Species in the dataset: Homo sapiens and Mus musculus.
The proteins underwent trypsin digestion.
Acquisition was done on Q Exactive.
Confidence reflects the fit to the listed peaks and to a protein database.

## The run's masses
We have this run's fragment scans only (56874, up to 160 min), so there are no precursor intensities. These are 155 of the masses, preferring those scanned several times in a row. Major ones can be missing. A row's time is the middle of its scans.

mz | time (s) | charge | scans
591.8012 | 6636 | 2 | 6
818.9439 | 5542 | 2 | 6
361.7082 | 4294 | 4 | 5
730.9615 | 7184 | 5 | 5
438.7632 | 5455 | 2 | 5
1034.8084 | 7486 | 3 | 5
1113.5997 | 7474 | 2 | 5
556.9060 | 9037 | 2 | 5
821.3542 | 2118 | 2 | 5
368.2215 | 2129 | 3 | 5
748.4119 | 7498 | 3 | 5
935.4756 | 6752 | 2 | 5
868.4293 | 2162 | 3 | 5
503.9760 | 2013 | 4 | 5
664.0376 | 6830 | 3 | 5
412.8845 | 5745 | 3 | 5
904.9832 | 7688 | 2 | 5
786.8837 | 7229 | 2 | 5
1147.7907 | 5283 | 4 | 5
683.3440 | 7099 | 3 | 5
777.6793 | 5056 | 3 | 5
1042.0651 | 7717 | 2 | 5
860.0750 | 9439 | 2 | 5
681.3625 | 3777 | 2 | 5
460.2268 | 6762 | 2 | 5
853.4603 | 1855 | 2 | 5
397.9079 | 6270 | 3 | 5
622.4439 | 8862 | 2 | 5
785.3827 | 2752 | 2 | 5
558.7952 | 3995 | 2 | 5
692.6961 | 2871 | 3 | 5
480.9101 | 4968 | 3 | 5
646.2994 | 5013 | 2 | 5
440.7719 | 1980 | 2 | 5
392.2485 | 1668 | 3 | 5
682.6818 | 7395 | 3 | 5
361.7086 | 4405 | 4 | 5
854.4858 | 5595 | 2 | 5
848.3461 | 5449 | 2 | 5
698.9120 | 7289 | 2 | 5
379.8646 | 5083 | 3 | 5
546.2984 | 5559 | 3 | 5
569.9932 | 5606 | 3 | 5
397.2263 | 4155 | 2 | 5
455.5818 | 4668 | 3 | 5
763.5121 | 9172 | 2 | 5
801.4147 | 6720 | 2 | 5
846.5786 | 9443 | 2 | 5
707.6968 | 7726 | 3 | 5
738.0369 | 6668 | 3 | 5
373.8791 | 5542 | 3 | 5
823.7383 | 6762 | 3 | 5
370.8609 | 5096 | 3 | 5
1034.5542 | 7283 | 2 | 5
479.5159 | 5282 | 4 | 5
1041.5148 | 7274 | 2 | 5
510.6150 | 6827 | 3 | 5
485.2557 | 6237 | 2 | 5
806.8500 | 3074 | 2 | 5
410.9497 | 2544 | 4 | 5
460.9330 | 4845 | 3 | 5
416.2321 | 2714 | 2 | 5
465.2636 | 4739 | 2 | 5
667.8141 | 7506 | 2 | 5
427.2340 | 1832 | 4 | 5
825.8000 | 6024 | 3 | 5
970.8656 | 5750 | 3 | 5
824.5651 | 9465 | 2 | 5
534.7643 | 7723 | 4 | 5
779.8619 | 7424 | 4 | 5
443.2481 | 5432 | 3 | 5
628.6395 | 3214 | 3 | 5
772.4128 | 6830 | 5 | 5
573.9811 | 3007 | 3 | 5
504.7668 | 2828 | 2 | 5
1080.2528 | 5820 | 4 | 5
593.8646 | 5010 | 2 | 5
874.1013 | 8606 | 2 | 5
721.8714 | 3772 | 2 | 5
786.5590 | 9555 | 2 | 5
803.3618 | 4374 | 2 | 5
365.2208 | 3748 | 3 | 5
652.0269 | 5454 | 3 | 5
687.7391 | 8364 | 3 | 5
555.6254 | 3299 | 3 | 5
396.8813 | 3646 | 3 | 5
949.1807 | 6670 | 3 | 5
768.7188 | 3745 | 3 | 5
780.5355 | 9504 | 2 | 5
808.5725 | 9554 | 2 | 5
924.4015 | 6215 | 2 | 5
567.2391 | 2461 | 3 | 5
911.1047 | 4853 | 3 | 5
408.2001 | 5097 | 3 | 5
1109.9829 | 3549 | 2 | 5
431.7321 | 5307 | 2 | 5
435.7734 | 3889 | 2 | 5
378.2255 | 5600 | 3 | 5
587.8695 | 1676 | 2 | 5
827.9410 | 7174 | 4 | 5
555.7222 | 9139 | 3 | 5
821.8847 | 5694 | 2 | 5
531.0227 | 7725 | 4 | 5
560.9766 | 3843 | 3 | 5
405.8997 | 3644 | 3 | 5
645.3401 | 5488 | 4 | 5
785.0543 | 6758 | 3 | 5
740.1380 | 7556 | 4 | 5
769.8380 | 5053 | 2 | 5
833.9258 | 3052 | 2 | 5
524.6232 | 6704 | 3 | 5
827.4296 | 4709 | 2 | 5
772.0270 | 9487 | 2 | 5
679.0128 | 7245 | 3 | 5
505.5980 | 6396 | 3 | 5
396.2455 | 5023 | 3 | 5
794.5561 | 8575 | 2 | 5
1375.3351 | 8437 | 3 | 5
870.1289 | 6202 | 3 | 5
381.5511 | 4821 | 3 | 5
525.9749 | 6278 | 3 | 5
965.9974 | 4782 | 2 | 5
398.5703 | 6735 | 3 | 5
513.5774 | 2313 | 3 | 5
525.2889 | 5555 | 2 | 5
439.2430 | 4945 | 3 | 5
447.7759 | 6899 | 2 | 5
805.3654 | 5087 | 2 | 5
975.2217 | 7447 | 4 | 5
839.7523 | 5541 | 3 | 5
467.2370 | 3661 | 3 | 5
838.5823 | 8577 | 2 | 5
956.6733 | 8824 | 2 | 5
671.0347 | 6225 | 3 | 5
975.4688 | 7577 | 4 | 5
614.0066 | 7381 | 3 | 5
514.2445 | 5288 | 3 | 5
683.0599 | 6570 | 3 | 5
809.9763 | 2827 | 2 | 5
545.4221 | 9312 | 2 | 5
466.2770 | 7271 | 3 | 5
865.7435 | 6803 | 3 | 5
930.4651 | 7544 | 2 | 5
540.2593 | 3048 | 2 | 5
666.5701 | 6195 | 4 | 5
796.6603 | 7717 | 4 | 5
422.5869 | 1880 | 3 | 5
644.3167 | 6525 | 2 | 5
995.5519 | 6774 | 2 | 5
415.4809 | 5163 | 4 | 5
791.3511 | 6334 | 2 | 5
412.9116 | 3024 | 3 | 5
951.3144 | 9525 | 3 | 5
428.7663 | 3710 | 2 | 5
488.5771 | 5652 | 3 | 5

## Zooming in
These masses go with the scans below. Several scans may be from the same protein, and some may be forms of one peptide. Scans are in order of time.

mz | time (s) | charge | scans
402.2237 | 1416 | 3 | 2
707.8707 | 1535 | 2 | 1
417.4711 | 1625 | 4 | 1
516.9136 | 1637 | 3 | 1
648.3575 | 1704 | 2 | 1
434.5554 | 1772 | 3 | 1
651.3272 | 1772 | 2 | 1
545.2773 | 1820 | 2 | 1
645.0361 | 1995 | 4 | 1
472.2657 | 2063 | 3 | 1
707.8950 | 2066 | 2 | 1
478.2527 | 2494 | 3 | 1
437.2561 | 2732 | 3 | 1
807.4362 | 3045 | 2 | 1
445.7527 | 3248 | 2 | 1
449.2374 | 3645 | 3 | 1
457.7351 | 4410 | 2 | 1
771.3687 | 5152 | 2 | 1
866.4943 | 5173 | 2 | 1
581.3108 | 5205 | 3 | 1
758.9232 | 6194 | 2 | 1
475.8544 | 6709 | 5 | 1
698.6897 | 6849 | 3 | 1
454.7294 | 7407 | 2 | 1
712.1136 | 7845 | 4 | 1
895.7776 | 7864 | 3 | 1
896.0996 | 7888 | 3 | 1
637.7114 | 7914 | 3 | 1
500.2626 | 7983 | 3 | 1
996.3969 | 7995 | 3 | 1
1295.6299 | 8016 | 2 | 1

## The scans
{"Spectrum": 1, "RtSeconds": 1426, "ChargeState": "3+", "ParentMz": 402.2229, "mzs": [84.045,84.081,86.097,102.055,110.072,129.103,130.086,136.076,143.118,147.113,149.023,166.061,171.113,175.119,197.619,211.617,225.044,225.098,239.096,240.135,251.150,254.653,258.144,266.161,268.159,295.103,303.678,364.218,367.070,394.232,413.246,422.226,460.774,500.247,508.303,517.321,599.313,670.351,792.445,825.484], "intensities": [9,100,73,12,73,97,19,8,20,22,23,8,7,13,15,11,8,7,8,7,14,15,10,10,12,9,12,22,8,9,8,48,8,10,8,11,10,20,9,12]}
Peptide call: RQHLAVSHEK [0.99]
Source protein: E3 ubiquitin-protein ligase UBR4 (UBR4, Q5T4S7)
Matched peaks:
mz,ion
147.113,y1
500.247,y4
599.313,y5
670.351,y6
422.226,b3
211.617,b3^2+
268.159,b4^2+
303.678,b5^2+
792.445,b7
129.103,y1-H2O
130.086,y1-NH3
258.144,y2-H2O
394.232,a3
143.118,internal AV-CO
171.113,internal AV
225.098,internal SH
251.150,internal HL
84.045,immonium E-H2O
84.081,immonium K-NH3
86.097,immonium L/I
102.055,immonium E
110.072,immonium H

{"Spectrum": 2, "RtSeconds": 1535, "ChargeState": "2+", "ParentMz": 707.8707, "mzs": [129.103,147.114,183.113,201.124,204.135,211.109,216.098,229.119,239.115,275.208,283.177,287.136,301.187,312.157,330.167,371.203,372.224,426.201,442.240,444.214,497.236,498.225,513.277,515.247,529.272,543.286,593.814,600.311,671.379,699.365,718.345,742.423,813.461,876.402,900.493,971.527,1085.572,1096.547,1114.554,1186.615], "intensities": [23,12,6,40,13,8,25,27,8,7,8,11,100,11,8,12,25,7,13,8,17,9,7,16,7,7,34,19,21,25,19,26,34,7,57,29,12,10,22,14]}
Peptide call: EVTNASAAGNKAPGK [0.99]
Source protein: DNA polymerase delta subunit 3 (POLD3, Q15054)
Matched peaks:
mz,ion
147.114,y1
204.135,y2
301.187,y3
372.224,y4
671.379,y7
742.423,y8
813.461,y9
900.493,y10
971.527,y11
1085.572,y12
543.286,y12^2+
1186.615,y13
593.814,y13^2+
229.119,b2
330.167,b3
444.214,b4
515.247,b5
1114.554,b12
129.103,y1-H2O
283.177,y3-H2O
442.240,y10-NH3^2+
211.109,b2-H2O
312.157,b3-H2O
426.201,b4-H2O
497.236,b5-H2O
498.225,b5-NH3
1096.547,b12-H2O
201.124,a2
216.098,internal TN
287.136,internal TNA
371.203,internal AGNK

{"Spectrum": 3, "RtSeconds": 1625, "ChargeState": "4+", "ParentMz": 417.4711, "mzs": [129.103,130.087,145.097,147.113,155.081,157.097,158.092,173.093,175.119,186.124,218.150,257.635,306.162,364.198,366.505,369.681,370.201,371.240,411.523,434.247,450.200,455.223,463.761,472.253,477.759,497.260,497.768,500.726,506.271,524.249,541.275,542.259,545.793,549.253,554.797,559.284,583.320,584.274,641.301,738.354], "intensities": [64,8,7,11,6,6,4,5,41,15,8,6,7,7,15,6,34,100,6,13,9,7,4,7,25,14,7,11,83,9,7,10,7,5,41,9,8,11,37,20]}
Peptide call: GKTANSPGSGARPDPVR [0.99]
Source protein: Probable ATP-dependent RNA helicase DDX10 (DDX10, Q13206)
Matched peaks:
mz,ion
175.119,y1
371.240,y3
583.320,y5
434.247,y8^2+
477.759,y9^2+
506.271,y10^2+
554.797,y11^2+
370.201,y11^3+
186.124,b2
472.253,b5
559.284,b6
158.092,y1-NH3
497.260,y10-H2O^2+
545.793,y11-H2O^2+
455.223,b5-NH3
541.275,b6-H2O
542.259,b6-NH3
145.097,internal TA-CO
155.081,internal PG
173.093,internal TA

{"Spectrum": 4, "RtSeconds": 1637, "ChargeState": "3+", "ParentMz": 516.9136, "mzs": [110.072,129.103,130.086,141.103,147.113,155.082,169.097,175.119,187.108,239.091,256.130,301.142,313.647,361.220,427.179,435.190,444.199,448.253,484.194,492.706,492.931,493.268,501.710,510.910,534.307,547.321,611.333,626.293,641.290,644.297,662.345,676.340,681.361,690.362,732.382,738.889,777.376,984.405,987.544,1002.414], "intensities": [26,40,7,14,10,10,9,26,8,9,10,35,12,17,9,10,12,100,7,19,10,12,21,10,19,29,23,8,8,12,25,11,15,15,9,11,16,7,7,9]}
Peptide call: EKRDDQDDVSSVR [0.99]
Source protein: La-related protein 1B (LARP1B, Q659C4)
Matched peaks:
mz,ion
175.119,y1
361.220,y3
448.253,y4
547.321,y5
662.345,y6
777.376,y7
644.297,b5
444.199,b7^2+
1002.414,b8
501.710,b8^2+
626.293,b5-H2O
313.647,b5-H2O^2+
435.190,b7-H2O^2+
984.405,b8-H2O
492.706,b8-H2O^2+
510.910,parent-H2O^3+
169.097,internal VS-H2O
187.108,internal VS

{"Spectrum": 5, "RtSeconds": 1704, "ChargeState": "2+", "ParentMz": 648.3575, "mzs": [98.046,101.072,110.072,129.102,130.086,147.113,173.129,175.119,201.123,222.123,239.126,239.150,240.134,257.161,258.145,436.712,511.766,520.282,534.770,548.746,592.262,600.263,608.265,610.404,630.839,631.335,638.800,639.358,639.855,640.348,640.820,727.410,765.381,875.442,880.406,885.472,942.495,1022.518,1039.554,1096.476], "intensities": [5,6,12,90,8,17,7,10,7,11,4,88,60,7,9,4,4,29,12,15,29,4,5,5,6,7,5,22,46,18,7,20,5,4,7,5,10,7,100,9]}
Peptide call: QKPGGTPNLQQK [0.90]
Source protein: Inactive tyrosine-protein kinase PRAG1 (PRAG1, Q86YV5)
Matched peaks:
mz,ion
147.113,y1
727.410,y6
885.472,y8
942.495,y9
1039.554,y10
520.282,y10^2+
257.161,b2
129.102,y1-H2O
130.086,y1-NH3
258.145,y2-NH3
1022.518,y10-NH3
511.766,y10-NH3^2+
239.150,b2-H2O
240.134,b2-NH3
101.072,a1
639.358,parent-H2O^2+

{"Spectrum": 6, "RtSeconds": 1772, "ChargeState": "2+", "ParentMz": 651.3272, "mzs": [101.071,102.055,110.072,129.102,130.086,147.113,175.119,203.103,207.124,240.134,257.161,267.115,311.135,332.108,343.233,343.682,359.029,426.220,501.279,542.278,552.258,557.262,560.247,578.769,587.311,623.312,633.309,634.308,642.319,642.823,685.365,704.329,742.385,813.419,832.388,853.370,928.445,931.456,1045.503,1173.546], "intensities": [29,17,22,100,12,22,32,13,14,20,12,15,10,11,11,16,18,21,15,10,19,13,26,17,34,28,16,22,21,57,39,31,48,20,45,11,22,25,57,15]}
Peptide call: KQNVQFMHNR [0.99]
Source protein: Ubiquitin carboxyl-terminal hydrolase 9X (USP9X, Q93008)
Matched peaks:
mz,ion
175.119,y1
426.220,y3
557.262,y4
704.329,y5
832.388,y6
931.456,y7
1045.503,y8
257.161,b2
578.769,y9-NH3^2+
240.134,b2-NH3
642.319,parent-H2O^2+
101.071,immonium Q
110.072,immonium H
Probably mixed in: ASSEDAGPSPQTR, 2+, precursor 651.80. Ions: y4 501.279, y6 685.365, y7 742.385, y8 813.419, y9 928.445

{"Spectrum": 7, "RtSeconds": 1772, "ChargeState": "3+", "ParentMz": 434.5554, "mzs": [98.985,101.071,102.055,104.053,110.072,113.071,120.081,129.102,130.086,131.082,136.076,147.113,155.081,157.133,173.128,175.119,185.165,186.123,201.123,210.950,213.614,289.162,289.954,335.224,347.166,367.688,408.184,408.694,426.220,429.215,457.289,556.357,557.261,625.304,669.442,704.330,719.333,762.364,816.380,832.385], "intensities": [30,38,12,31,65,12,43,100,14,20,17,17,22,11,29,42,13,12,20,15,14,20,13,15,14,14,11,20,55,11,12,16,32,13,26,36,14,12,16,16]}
The same neutral mass as scan 6, at another charge and at about the same time. Recurring here: that scan's y1, y3, y4, y5 and y6.
Peptide call: KQNVQFMHNR [0.99]
Source protein: Ubiquitin carboxyl-terminal hydrolase 9X (USP9X, Q93008)
Matched peaks:
mz,ion
175.119,y1
289.162,y2
426.220,y3
213.614,y3^2+
557.261,y4
704.330,y5
832.385,y6
408.184,y6-NH3^2+
120.081,b2-H2O^2+
101.071,immonium Q
104.053,immonium M
110.072,immonium H

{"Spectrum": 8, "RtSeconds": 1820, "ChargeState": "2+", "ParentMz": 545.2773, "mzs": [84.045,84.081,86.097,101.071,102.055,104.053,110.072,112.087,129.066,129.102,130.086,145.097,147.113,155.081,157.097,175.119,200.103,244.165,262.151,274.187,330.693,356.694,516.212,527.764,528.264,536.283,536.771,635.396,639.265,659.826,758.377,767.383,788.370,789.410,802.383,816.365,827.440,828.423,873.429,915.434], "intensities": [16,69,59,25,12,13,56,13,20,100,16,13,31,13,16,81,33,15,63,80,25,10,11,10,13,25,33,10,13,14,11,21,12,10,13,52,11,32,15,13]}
Peptide call: GAAAMREEVR [0.90]
Source protein: E3 ubiquitin-protein ligase UBR4 (UBR4, Q5T4S7)
Matched peaks:
mz,ion
175.119,y1
274.187,y2
129.066,b2
200.103,b3
816.365,b8
915.434,b9
802.383,y6-NH3
873.429,y7-NH3
101.071,a2
788.370,a8
84.045,immonium E-H2O
102.055,immonium E
104.053,immonium M
112.087,immonium R-NH3

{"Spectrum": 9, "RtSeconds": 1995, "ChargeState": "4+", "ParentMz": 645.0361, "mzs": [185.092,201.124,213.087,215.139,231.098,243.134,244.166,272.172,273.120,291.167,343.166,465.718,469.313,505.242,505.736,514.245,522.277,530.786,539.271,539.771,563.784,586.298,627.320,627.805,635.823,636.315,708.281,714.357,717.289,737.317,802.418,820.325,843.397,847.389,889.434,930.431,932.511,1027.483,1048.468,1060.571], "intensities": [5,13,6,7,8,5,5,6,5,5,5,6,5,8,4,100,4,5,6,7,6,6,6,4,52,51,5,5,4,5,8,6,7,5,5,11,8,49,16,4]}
Peptide call: GNTESKTDGDDTETVPSEQSHASGK [0.90]
Source protein: Ribosome quality control complex subunit TCF25 (TCF25, Q9BQ70)
Matched peaks:
mz,ion
291.167,y3
586.298,y6
714.357,y7
843.397,y8
930.431,y9
465.718,y9^2+
1027.483,y10
514.245,y10^2+
343.166,y10^3+
563.784,y11^2+
273.120,b3
505.242,y10-H2O^2+
505.736,y10-NH3^2+
717.289,b14-H2O^2+
185.092,internal PS
201.124,internal TV
213.087,internal TE-H2O
231.098,internal TE

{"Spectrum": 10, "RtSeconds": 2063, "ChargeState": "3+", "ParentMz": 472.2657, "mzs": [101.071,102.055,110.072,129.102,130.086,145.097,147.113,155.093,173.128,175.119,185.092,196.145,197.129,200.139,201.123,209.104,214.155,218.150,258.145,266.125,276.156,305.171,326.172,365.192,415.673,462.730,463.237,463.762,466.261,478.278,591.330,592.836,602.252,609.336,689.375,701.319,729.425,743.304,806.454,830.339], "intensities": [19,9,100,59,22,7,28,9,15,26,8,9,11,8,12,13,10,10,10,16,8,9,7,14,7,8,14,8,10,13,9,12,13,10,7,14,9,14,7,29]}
Peptide call: HQVIQTVHPVEK [0.99]
Source protein: Activity-dependent neuroprotector homeobox protein (ADNP, Q9H2P0)
Matched peaks:
mz,ion
147.113,y1
276.156,y2
609.336,y5
305.171,y5^2+
266.125,b2
365.192,b3
478.278,b4
806.454,b7
129.102,y1-H2O
130.086,y1-NH3
258.145,y2-H2O
591.330,y5-H2O
689.375,b6-H2O
466.261,parent-H2O^3+
173.128,internal TV-CO
197.129,internal PV
201.123,internal TV
326.172,internal PVE
101.071,immonium Q
102.055,immonium E
110.072,immonium H

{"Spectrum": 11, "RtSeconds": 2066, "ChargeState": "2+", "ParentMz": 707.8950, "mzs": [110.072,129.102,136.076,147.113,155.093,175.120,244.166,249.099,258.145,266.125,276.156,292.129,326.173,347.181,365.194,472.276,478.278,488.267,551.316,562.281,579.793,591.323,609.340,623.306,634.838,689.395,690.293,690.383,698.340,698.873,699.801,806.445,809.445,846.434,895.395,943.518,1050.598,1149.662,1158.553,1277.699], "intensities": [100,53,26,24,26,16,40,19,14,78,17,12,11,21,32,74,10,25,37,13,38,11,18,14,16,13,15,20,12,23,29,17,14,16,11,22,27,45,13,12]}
The same neutral mass as scan 10, at another charge and at about the same time. The peaks in common include that scan's b2, b3, b4, b7, y1, y2 and y5.
Peptide call: HQVIQTVHPVEK [0.99]
Source protein: Activity-dependent neuroprotector homeobox protein (ADNP, Q9H2P0)
Matched peaks:
mz,ion
147.113,y1
276.156,y2
472.276,y4
609.340,y5
809.445,y7
1050.598,y9
1149.662,y10
266.125,b2
365.194,b3
478.278,b4
806.445,b7
943.518,b8
634.838,b11^2+
129.102,y1-H2O
258.145,y2-H2O
591.323,y5-H2O
690.383,y6-H2O
249.099,b2-NH3
347.181,b3-H2O
326.173,internal PVE
110.072,immonium H

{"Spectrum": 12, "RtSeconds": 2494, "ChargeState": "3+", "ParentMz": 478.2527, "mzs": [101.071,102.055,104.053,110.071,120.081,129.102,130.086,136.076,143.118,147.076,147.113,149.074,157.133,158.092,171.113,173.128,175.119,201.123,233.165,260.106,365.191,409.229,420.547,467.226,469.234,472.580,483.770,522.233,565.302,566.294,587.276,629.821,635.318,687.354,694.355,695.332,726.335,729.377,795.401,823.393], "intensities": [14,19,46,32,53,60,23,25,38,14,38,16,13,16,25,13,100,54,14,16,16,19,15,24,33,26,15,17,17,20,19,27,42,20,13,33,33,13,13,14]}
Peptide call: RRPPMTQVYER [0.99]
Source protein: Interleukin-1 receptor-associated kinase 1 (IRAK1, P51617)
Matched peaks:
mz,ion
175.119,y1
467.226,y3
566.294,y4
694.355,y5
795.401,y6
483.770,b8^2+
565.302,b9^2+
629.821,b10^2+
158.092,y1-NH3
472.580,parent-NH3^3+
101.071,immonium Q
102.055,immonium E
104.053,immonium M
136.076,immonium Y

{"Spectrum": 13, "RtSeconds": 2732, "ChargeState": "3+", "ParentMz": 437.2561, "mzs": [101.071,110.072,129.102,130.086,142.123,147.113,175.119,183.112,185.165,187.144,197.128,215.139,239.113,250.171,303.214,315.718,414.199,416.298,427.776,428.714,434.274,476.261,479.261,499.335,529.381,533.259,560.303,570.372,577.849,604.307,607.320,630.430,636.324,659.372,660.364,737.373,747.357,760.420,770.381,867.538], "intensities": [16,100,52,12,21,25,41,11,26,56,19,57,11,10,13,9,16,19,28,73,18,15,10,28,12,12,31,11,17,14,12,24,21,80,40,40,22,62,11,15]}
Peptide call: LNQSPSLAPVKR [0.90]
Source protein: Activity-dependent neuroprotector homeobox protein (ADNP, Q9H2P0)
Matched peaks:
mz,ion
175.119,y1
303.214,y2
499.335,y4
250.171,y4^2+
570.372,y5
867.538,y8
434.274,y8^2+
101.071,immonium Q

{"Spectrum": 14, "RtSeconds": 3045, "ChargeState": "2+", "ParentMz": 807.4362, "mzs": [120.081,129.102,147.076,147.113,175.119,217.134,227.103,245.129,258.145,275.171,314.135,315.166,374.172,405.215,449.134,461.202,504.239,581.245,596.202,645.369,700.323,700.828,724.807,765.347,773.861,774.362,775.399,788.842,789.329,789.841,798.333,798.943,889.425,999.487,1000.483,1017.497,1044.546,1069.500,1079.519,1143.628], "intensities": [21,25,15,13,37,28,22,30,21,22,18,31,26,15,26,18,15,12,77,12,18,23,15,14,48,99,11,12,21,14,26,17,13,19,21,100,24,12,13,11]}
Peptide call: KNDLVDADNKNLVR [0.60]; else none of these [0.40]
Source protein: Eukaryotic translation initiation factor 2D (EIF2D, P41214), if the peptide is right
Matched peaks:
mz,ion
175.119,y1
1044.546,y9
1143.628,y10

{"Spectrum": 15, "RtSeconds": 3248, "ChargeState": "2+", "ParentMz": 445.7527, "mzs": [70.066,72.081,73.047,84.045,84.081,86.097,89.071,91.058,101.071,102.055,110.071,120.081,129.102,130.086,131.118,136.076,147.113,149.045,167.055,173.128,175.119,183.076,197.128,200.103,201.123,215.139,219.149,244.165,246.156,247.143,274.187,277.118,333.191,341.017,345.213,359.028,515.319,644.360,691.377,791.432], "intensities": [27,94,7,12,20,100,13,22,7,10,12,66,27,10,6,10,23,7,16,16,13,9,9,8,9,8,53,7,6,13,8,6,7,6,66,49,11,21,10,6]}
Peptide call: VFEAVPTK [0.99]
Source protein: DEP domain-containing protein 7 (DEPDC7, Q96QD5)
Matched peaks:
mz,ion
147.113,y1
345.213,y3
515.319,y5
644.360,y6
791.432,y7
247.143,b2
129.102,y1-H2O
130.086,y1-NH3
219.149,a2
197.128,internal VP
277.118,internal FE
70.066,immonium P
72.081,immonium V
84.045,immonium E-H2O
84.081,immonium K-NH3
102.055,immonium E
120.081,immonium F

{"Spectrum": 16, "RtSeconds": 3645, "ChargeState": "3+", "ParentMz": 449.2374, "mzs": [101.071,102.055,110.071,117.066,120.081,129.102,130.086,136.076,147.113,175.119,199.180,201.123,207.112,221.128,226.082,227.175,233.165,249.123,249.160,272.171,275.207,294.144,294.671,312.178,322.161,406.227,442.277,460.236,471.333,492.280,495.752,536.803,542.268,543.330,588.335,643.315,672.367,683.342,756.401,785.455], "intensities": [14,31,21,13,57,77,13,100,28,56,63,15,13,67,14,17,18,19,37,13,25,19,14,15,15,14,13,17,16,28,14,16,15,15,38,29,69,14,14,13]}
Peptide call: GSEFLKEELHR via the M+1 peak [0.50]; else TGAGHGSVSVTMIK via the M+1 peak [0.15]; else none of these [0.35]
Source protein: Guanine nucleotide exchange factor for Rab-3A (RAB3IL1, Q8TBN0), if the peptide is right
Matched peaks (first sequence):
mz,ion
175.119,y1
312.178,y2
683.342,y5
406.227,y6^2+
117.066,a2
102.055,immonium E
110.071,immonium H
120.081,immonium F

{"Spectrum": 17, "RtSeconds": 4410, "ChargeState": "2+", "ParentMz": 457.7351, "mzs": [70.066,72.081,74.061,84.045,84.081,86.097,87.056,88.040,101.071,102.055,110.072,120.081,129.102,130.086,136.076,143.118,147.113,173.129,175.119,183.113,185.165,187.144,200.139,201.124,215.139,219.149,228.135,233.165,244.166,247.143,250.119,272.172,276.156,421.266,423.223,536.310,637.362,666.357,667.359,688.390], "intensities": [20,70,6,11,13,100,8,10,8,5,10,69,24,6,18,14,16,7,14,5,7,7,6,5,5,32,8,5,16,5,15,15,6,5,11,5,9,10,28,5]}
Peptide call: NYTIFEK [0.85]; else LSQYFEK [0.05]
Source protein: Crooked neck-like protein 1 (CRNKL1, Q9BZJ0)
Matched peaks (first sequence):
mz,ion
147.113,y1
276.156,y2
423.223,y3
536.310,y4
637.362,y5
129.102,y1-H2O
130.086,y1-NH3
87.056,a1
250.119,a2
187.144,internal TI-CO
215.139,internal TI
74.061,immonium T
84.045,immonium E-H2O
84.081,immonium K-NH3
86.097,immonium L/I
102.055,immonium E
120.081,immonium F
136.076,immonium Y

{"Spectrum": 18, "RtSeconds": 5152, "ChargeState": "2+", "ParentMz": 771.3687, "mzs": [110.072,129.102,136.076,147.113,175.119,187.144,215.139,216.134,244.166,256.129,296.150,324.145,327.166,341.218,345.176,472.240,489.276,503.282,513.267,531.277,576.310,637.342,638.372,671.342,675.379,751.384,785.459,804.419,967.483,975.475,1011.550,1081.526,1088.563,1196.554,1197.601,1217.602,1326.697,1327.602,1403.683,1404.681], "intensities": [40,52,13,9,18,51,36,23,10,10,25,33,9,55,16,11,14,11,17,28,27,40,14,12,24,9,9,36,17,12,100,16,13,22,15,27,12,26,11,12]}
Peptide call: TLMDNYEVSGGTVR [0.99]
Source protein: Nuclear factor NF-kappa-B p105 subunit (NFKB1, P19838)
Matched peaks:
mz,ion
175.119,y1
489.276,y5
576.310,y6
675.379,y7
804.419,y8
967.483,y9
1081.526,y10
1196.554,y11
1327.602,y12
215.139,b2
187.144,a2
136.076,immonium Y
Probably mixed in: HWELTAEGEEIAR, 2+, precursor 770.87. Ions: b2 324.145, y9 975.475, y10 1088.563, y11 1217.602, y12 1403.683

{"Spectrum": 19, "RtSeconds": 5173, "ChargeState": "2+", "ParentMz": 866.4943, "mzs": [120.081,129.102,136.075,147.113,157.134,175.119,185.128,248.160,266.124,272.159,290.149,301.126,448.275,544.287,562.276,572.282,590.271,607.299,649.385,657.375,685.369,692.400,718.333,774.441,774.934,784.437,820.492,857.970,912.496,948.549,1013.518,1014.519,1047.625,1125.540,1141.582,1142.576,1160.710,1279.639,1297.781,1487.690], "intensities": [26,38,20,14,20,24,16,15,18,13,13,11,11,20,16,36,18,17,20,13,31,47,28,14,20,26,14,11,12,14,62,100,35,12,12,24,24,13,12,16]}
Peptide call: AISYHLVQKPFSLTK [0.99]
Source protein: FAST kinase domain-containing protein 4 (TBRG4, Q969Z0)
Matched peaks:
mz,ion
147.113,y1
248.160,y2
448.275,y4
692.400,y6
820.492,y7
948.549,y8
1047.625,y9
1160.710,y10
1297.781,y11
649.385,y11^2+
774.441,y13^2+
185.128,b2
272.159,b3
572.282,b5
685.369,b6
784.437,b7
912.496,b8
129.102,y1-H2O
157.134,a2
544.287,a5
657.375,a6
857.970,parent-NH3^2+
120.081,immonium F
136.075,immonium Y

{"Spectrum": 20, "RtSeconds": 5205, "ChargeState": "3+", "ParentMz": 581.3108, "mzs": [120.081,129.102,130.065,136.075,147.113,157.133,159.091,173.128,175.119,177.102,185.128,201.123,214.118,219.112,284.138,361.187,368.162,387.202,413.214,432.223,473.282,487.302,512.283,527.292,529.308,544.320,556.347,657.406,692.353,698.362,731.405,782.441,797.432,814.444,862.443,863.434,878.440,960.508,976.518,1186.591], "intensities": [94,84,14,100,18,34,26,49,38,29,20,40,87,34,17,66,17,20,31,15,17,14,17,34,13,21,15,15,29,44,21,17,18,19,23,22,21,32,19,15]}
Peptide call: LSLKNPEYVWVHEK [0.90]
Source protein: Probable ATP-dependent RNA helicase DDX10 (DDX10, Q13206)
Matched peaks:
mz,ion
147.113,y1
413.214,y3
512.283,y4
698.362,y5
797.432,y6
1186.591,y9
201.123,b2
556.347,b5
782.441,b7
129.102,y1-H2O
173.128,a2
136.075,immonium Y
159.091,immonium W

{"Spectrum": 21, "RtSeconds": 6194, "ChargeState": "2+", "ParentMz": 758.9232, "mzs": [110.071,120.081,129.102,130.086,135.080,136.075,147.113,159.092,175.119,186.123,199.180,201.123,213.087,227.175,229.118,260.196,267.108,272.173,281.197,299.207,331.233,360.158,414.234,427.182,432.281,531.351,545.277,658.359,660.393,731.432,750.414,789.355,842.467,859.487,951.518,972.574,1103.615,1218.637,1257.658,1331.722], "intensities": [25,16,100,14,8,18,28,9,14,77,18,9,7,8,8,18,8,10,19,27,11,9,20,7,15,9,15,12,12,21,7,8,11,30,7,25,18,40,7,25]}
Peptide call: GKIDMLQAEVTALK [0.99]
Source protein: Guanine nucleotide exchange factor for Rab-3A (RAB3IL1, Q8TBN0)
Matched peaks:
mz,ion
147.113,y1
260.196,y2
331.233,y3
432.281,y4
531.351,y5
660.393,y6
731.432,y7
859.487,y8
972.574,y9
1103.615,y10
1218.637,y11
1331.722,y12
186.123,b2
299.207,b3
414.234,b4
545.277,b5
658.359,b6
1257.658,b12
129.102,y1-H2O
130.086,y1-NH3
842.467,y8-NH3
281.197,b3-H2O
750.414,parent-NH3^2+
201.123,internal VT
229.118,internal ID
360.158,internal IDM

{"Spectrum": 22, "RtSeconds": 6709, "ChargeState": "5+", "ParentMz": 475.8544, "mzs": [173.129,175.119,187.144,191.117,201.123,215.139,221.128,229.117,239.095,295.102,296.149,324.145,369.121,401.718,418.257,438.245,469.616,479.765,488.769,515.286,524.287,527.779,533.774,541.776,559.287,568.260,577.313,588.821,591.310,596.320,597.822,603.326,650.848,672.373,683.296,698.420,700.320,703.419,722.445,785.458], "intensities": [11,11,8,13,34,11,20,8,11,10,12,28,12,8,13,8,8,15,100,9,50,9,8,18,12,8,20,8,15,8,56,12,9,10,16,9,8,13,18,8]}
Peptide call: HWMLDKLTGVFAPRPSTGPHK [0.90]
Source protein: Small ribosomal subunit protein eS4, X isoform (RPS4X, P62701) (or a close relative)
Matched peaks:
mz,ion
191.117,y3^2+
438.245,y4
488.769,y9^2+
524.287,y10^2+
597.822,y11^2+
603.326,y17^3+
324.145,b2
683.296,b5
541.776,b9^2+
591.310,b10^2+
479.765,y9-H2O^2+
515.286,y10-H2O^2+
588.821,y11-H2O^2+
296.149,a2
187.144,internal LT-CO
201.123,internal LD-CO
215.139,internal LT
229.117,internal LD

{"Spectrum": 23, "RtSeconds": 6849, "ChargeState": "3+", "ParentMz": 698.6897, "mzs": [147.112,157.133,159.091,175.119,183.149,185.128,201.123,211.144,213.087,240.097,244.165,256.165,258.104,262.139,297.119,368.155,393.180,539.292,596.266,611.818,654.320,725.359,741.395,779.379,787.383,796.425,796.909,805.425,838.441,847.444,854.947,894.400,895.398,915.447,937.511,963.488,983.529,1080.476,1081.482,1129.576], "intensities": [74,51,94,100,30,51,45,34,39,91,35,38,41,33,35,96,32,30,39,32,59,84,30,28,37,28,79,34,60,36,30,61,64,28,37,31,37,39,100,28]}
Peptide call: EQQVQELQQHVQLLMDK [0.90]
Source protein: TBC1 domain family member 2A (TBC1D2, Q9BYX2)
Matched peaks:
mz,ion
147.112,y1
262.139,y2
393.180,y3
983.529,y8
741.395,y12^2+
805.425,y13^2+
854.947,y14^2+
258.104,b2
611.818,y10-NH3^2+
796.425,y13-H2O^2+
796.909,y13-NH3^2+
240.097,b2-H2O
368.155,b3-H2O
596.266,b5-NH3

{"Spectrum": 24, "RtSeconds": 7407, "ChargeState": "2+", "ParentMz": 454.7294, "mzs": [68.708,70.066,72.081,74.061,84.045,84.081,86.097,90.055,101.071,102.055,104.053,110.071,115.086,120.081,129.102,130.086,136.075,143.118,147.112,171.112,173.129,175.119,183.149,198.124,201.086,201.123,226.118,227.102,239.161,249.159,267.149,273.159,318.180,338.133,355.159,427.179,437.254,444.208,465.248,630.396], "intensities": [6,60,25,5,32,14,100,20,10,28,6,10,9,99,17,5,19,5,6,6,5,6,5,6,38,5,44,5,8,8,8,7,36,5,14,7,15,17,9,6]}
Peptide call: LGFFPQEA [0.95]
Source protein: Guanine nucleotide exchange factor for Rab-3A (RAB3IL1, Q8TBN0)
Matched peaks:
mz,ion
90.055,y1
444.208,y4
171.112,b2
318.180,b3
465.248,b4
201.086,y2-H2O
427.179,y4-NH3
143.118,a2
437.254,a4
198.124,internal PQ-CO
226.118,internal PQ
355.159,internal PQE
70.066,immonium P
84.045,immonium E-H2O
86.097,immonium L/I
101.071,immonium Q
102.055,immonium E
120.081,immonium F

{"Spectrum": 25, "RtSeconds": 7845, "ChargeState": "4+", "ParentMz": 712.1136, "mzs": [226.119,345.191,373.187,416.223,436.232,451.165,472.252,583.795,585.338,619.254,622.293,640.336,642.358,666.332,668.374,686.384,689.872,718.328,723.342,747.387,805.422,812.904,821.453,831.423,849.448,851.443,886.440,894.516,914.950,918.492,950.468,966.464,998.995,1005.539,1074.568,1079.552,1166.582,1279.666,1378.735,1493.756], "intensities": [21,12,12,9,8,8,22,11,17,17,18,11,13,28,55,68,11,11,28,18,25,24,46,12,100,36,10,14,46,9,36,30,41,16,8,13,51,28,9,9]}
Peptide call: VRTDITYPAGFMDVISIDKTGENFR [0.99]
Source protein: Small ribosomal subunit protein eS4, X isoform (RPS4X, P62701)
Matched peaks:
mz,ion
436.232,y3
622.293,y5
723.342,y6
851.443,y7
966.464,y8
1079.552,y9
1166.582,y10
583.795,y10^2+
1279.666,y11
640.336,y11^2+
1378.735,y12
689.872,y12^2+
1493.756,y13
747.387,y13^2+
812.904,y14^2+
886.440,y15^2+
914.950,y16^2+
950.468,y17^2+
998.995,y18^2+
666.332,y18^3+
472.252,b4
585.338,b5
686.384,b6
849.448,b7
1074.568,b10
668.374,b6-H2O
416.223,b7-H2O^2+
821.453,a7
226.119,internal PAG
373.187,internal PAGF
451.165,internal GFMD
619.254,internal PAGFMD

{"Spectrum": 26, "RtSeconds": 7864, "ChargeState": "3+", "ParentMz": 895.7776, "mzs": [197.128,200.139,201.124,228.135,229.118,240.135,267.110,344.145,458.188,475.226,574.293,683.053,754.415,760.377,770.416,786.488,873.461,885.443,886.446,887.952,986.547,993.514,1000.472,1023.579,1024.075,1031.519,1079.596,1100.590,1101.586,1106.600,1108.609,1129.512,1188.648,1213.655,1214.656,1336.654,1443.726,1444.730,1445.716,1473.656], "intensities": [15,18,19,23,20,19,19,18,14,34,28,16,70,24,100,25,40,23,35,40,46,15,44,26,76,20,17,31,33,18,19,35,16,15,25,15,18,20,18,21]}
Peptide call: VNNRFELINIDDLEDDPVVNGER [0.99]
Source protein: Ribosome quality control complex subunit TCF25 (TCF25, Q9BQ70)
Matched peaks:
mz,ion
475.226,y4
574.293,y5
770.416,y7
885.443,y8
1000.472,y9
1129.512,y10
760.377,b6
873.461,b7
986.547,b8
1100.590,b9
1213.655,b10
1443.726,b12
344.145,internal IDD
458.188,internal NIDD
1101.586,b9 M+1
1444.730,b12 M+1

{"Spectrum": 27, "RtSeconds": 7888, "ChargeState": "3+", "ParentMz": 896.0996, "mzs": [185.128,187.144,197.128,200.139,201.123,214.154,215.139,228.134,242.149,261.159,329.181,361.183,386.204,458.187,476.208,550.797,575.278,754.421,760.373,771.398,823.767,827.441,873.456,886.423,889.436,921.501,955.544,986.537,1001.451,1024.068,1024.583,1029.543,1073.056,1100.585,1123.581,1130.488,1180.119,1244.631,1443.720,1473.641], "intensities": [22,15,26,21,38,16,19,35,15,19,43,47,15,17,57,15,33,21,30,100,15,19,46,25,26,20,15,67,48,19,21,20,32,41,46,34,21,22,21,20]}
Against scan 26, the neutral mass is about 0.97 Da heavier. The peaks in common include scan 26's b6, b7, b8, b9 and b12. Moved by the same mass: scan 26's y7 to 771.398, y8 to 886.423, y9 to 1001.451, y10 to 1130.488.
Peptide call: VNNRFELINIDDLEDDPVVN(deam)GER [0.99]
Source protein: Ribosome quality control complex subunit TCF25 (TCF25, Q9BQ70)
Matched peaks:
mz,ion
361.183,y3
476.208,y4
575.278,y5
771.398,y7
386.204,y7^2+
886.423,y8
1001.451,y9
1130.488,y10
1473.641,y13
760.373,b6
873.456,b7
986.537,b8
1100.585,b9
550.797,b9^2+
1443.720,b12
197.128,internal PV
200.139,internal IN-CO
228.134,internal IN
458.187,internal NIDD

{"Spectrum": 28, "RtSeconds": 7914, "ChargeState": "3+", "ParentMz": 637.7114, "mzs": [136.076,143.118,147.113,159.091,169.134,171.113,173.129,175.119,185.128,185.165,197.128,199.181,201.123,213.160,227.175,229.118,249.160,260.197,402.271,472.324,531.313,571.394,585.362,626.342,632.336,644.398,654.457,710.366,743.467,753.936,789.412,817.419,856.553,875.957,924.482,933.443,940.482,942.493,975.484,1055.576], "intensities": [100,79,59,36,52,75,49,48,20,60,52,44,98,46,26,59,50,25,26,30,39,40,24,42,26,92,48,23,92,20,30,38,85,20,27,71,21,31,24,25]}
Peptide call: VLKEQAADSILVLEAALK [0.99]
Source protein: Integrator complex subunit 8 (INTS8, Q75QN2)
Matched peaks:
mz,ion
147.113,y1
260.197,y2
402.271,y4
531.313,y5
644.398,y6
743.467,y7
856.553,y8
213.160,b2
942.493,b9
1055.576,b10
924.482,b9-H2O
185.165,a2

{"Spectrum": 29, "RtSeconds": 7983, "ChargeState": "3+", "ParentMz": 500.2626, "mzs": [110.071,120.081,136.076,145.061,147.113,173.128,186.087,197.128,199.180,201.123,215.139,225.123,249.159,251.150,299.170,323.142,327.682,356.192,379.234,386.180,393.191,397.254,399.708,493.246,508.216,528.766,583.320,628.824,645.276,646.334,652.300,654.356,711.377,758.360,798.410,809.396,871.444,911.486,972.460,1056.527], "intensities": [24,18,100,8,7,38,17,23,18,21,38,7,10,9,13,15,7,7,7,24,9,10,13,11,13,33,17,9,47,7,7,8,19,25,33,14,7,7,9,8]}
Peptide call: ELSLANLIHDMSR [0.99]
Source protein: Isoform 2 of HBS1-like protein (HBS1L, Q9Y450-2)
Matched peaks:
mz,ion
393.191,y3
508.216,y4
645.276,y5
323.142,y5^2+
758.360,y6
871.444,y7
493.246,y8^2+
1056.527,y9
528.766,y9^2+
628.824,y11^2+
225.123,b2-H2O
215.139,a2
299.170,internal LAN
110.071,immonium H

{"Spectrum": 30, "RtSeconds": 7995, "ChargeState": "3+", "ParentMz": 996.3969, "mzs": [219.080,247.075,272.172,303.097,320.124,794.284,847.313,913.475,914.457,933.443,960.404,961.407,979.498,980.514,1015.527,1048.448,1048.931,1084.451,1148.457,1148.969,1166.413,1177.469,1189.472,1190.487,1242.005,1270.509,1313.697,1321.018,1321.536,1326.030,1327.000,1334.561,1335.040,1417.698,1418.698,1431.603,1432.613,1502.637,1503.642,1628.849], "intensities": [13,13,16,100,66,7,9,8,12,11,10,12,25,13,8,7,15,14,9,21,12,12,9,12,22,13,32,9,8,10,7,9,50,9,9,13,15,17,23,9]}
Peptide call: DMMANFHLNDLEAPHEDDAEGEGEWD [0.90]
Source protein: Ribosome quality control complex subunit TCF25 (TCF25, Q9BQ70)
Matched peaks:
mz,ion
320.124,y2
247.075,b2
847.313,b7
960.404,b8
1189.472,b10
1431.603,b12
1502.637,b13
1148.457,b20^2+
1326.030,b24-NH3^2+
219.080,a2
961.407,b8 M+1
1148.969,b20^2+ M+1
1432.613,b12 M+1
1503.642,b13 M+1

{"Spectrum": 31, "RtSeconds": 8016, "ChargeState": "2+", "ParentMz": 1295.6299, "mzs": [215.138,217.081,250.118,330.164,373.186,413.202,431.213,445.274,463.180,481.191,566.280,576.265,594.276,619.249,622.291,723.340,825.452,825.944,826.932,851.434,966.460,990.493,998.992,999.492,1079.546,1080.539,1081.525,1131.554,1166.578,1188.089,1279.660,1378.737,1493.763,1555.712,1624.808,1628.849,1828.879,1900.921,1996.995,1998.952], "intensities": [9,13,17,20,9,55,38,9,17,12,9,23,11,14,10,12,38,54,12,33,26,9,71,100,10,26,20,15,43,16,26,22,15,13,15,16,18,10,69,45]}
Relative to scan 25, the neutral mass is about 255.18 Da lighter. Shared peaks include scan 25's y6, y7, y9, y10, y11, y12, y13 and y18^2+. Moved by the same mass: scan 25's b5 to 330.164 (b3 here), b6 to 431.213 (b4 here), b7 to 594.276 (b5 here).
Peptide call: TDITYPAGFMDVISIDKTGENFR [0.99]
Source protein: Small ribosomal subunit protein eS4, X isoform (RPS4X, P62701)
Matched peaks:
mz,ion
622.291,y5
723.340,y6
851.434,y7
1079.546,y9
1166.578,y10
1279.660,y11
1378.737,y12
1493.763,y13
1828.879,y16
1996.995,y18
998.992,y18^2+
1080.539,y19^2+
217.081,b2
330.164,b3
431.213,b4
594.276,b5
966.460,b9
1624.808,b15
990.493,y18-NH3^2+
413.202,b4-H2O
576.265,b5-H2O
566.280,a5
215.138,internal IT
373.186,internal PAGF
619.249,internal PAGFMD
999.492,y18^2+ M+1

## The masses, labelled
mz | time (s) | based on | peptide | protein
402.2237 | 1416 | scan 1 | RQHLAVSHEK | UBR4
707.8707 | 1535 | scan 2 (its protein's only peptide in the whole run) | EVTNASAAGNKAPGK | POLD3 (rests on one peptide)
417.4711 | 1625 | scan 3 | GKTANSPGSGARPDPVR | DDX10
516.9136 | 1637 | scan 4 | EKRDDQDDVSSVR | LARP1B
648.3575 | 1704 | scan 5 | QKPGGTPNLQQK | PRAG1
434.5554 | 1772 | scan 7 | KQNVQFMHNR | USP9X
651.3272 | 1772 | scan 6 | KQNVQFMHNR | USP9X
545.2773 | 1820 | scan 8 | GAAAMREEVR | UBR4
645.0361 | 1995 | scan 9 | GNTESKTDGDDTETVPSEQSHASGK | TCF25
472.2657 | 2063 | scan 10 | HQVIQTVHPVEK | ADNP
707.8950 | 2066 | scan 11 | HQVIQTVHPVEK | ADNP
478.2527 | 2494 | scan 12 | RRPPMTQVYER | IRAK1
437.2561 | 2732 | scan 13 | LNQSPSLAPVKR | ADNP
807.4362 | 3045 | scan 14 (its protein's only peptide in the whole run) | KNDLVDADNKNLVR (uncertain) | EIF2D, if the peptide is right (rests on one peptide)
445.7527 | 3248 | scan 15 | VFEAVPTK | DEPDC7
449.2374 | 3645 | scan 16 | GSEFLKEELHR via the M+1 peak (uncertain) | RAB3IL1, if the peptide is right
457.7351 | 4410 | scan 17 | NYTIFEK | CRNKL1
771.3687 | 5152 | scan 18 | TLMDNYEVSGGTVR | NFKB1
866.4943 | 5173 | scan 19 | AISYHLVQKPFSLTK | TBRG4
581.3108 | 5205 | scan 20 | LSLKNPEYVWVHEK | DDX10
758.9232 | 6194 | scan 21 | GKIDMLQAEVTALK | RAB3IL1
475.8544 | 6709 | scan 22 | HWMLDKLTGVFAPRPSTGPHK | RPS4X (or a close relative)
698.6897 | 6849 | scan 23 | EQQVQELQQHVQLLMDK | TBC1D2
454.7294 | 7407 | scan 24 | LGFFPQEA | RAB3IL1
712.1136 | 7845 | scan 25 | VRTDITYPAGFMDVISIDKTGENFR | RPS4X
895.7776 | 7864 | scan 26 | VNNRFELINIDDLEDDPVVNGER | TCF25
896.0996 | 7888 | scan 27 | VNNRFELINIDDLEDDPVVN(deam)GER | TCF25
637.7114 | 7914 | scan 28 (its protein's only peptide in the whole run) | VLKEQAADSILVLEAALK | INTS8 (rests on one peptide)
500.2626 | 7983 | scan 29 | ELSLANLIHDMSR | HBS1L
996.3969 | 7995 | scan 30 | DMMANFHLNDLEAPHEDDAEGEGEWD | TCF25
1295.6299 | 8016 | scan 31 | TDITYPAGFMDVISIDKTGENFR | RPS4X

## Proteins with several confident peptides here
- Scans 1 and 8: 2 peptides of E3 ubiquitin-protein ligase UBR4 (UBR4, Q5T4S7). These scans cover residues 1909-1918 and 3917-3926 of its 5183 residues.
- Scans 3 and 20: 2 peptides of Probable ATP-dependent RNA helicase DDX10 (DDX10, Q13206). These scans cover residues 2-18 and 266-279 of its 875 residues.
- Scans 9, 26, 27 and 30: 3 peptides of Ribosome quality control complex subunit TCF25 (TCF25, Q9BQ70). These scans cover residues 58-80, 100-124 and 651-676 of its 676 residues.
- Scans 10, 11 and 13: 2 peptides of Activity-dependent neuroprotector homeobox protein (ADNP, Q9H2P0). These scans cover residues 647-658 and 706-717 of its 1102 residues.
- Scans 21 and 24: 2 peptides of Guanine nucleotide exchange factor for Rab-3A (RAB3IL1, Q8TBN0). These scans cover residues 145-158 and 375-382 of its 382 residues. Scan 16 may belong here too.
- Scans 22, 25 and 31: 3 peptides of Small ribosomal subunit protein eS4, X isoform (RPS4X, P62701). These scans cover residues 17-37 and 76-100 of its 263 residues. 1 of the peptides could also come from a close relative.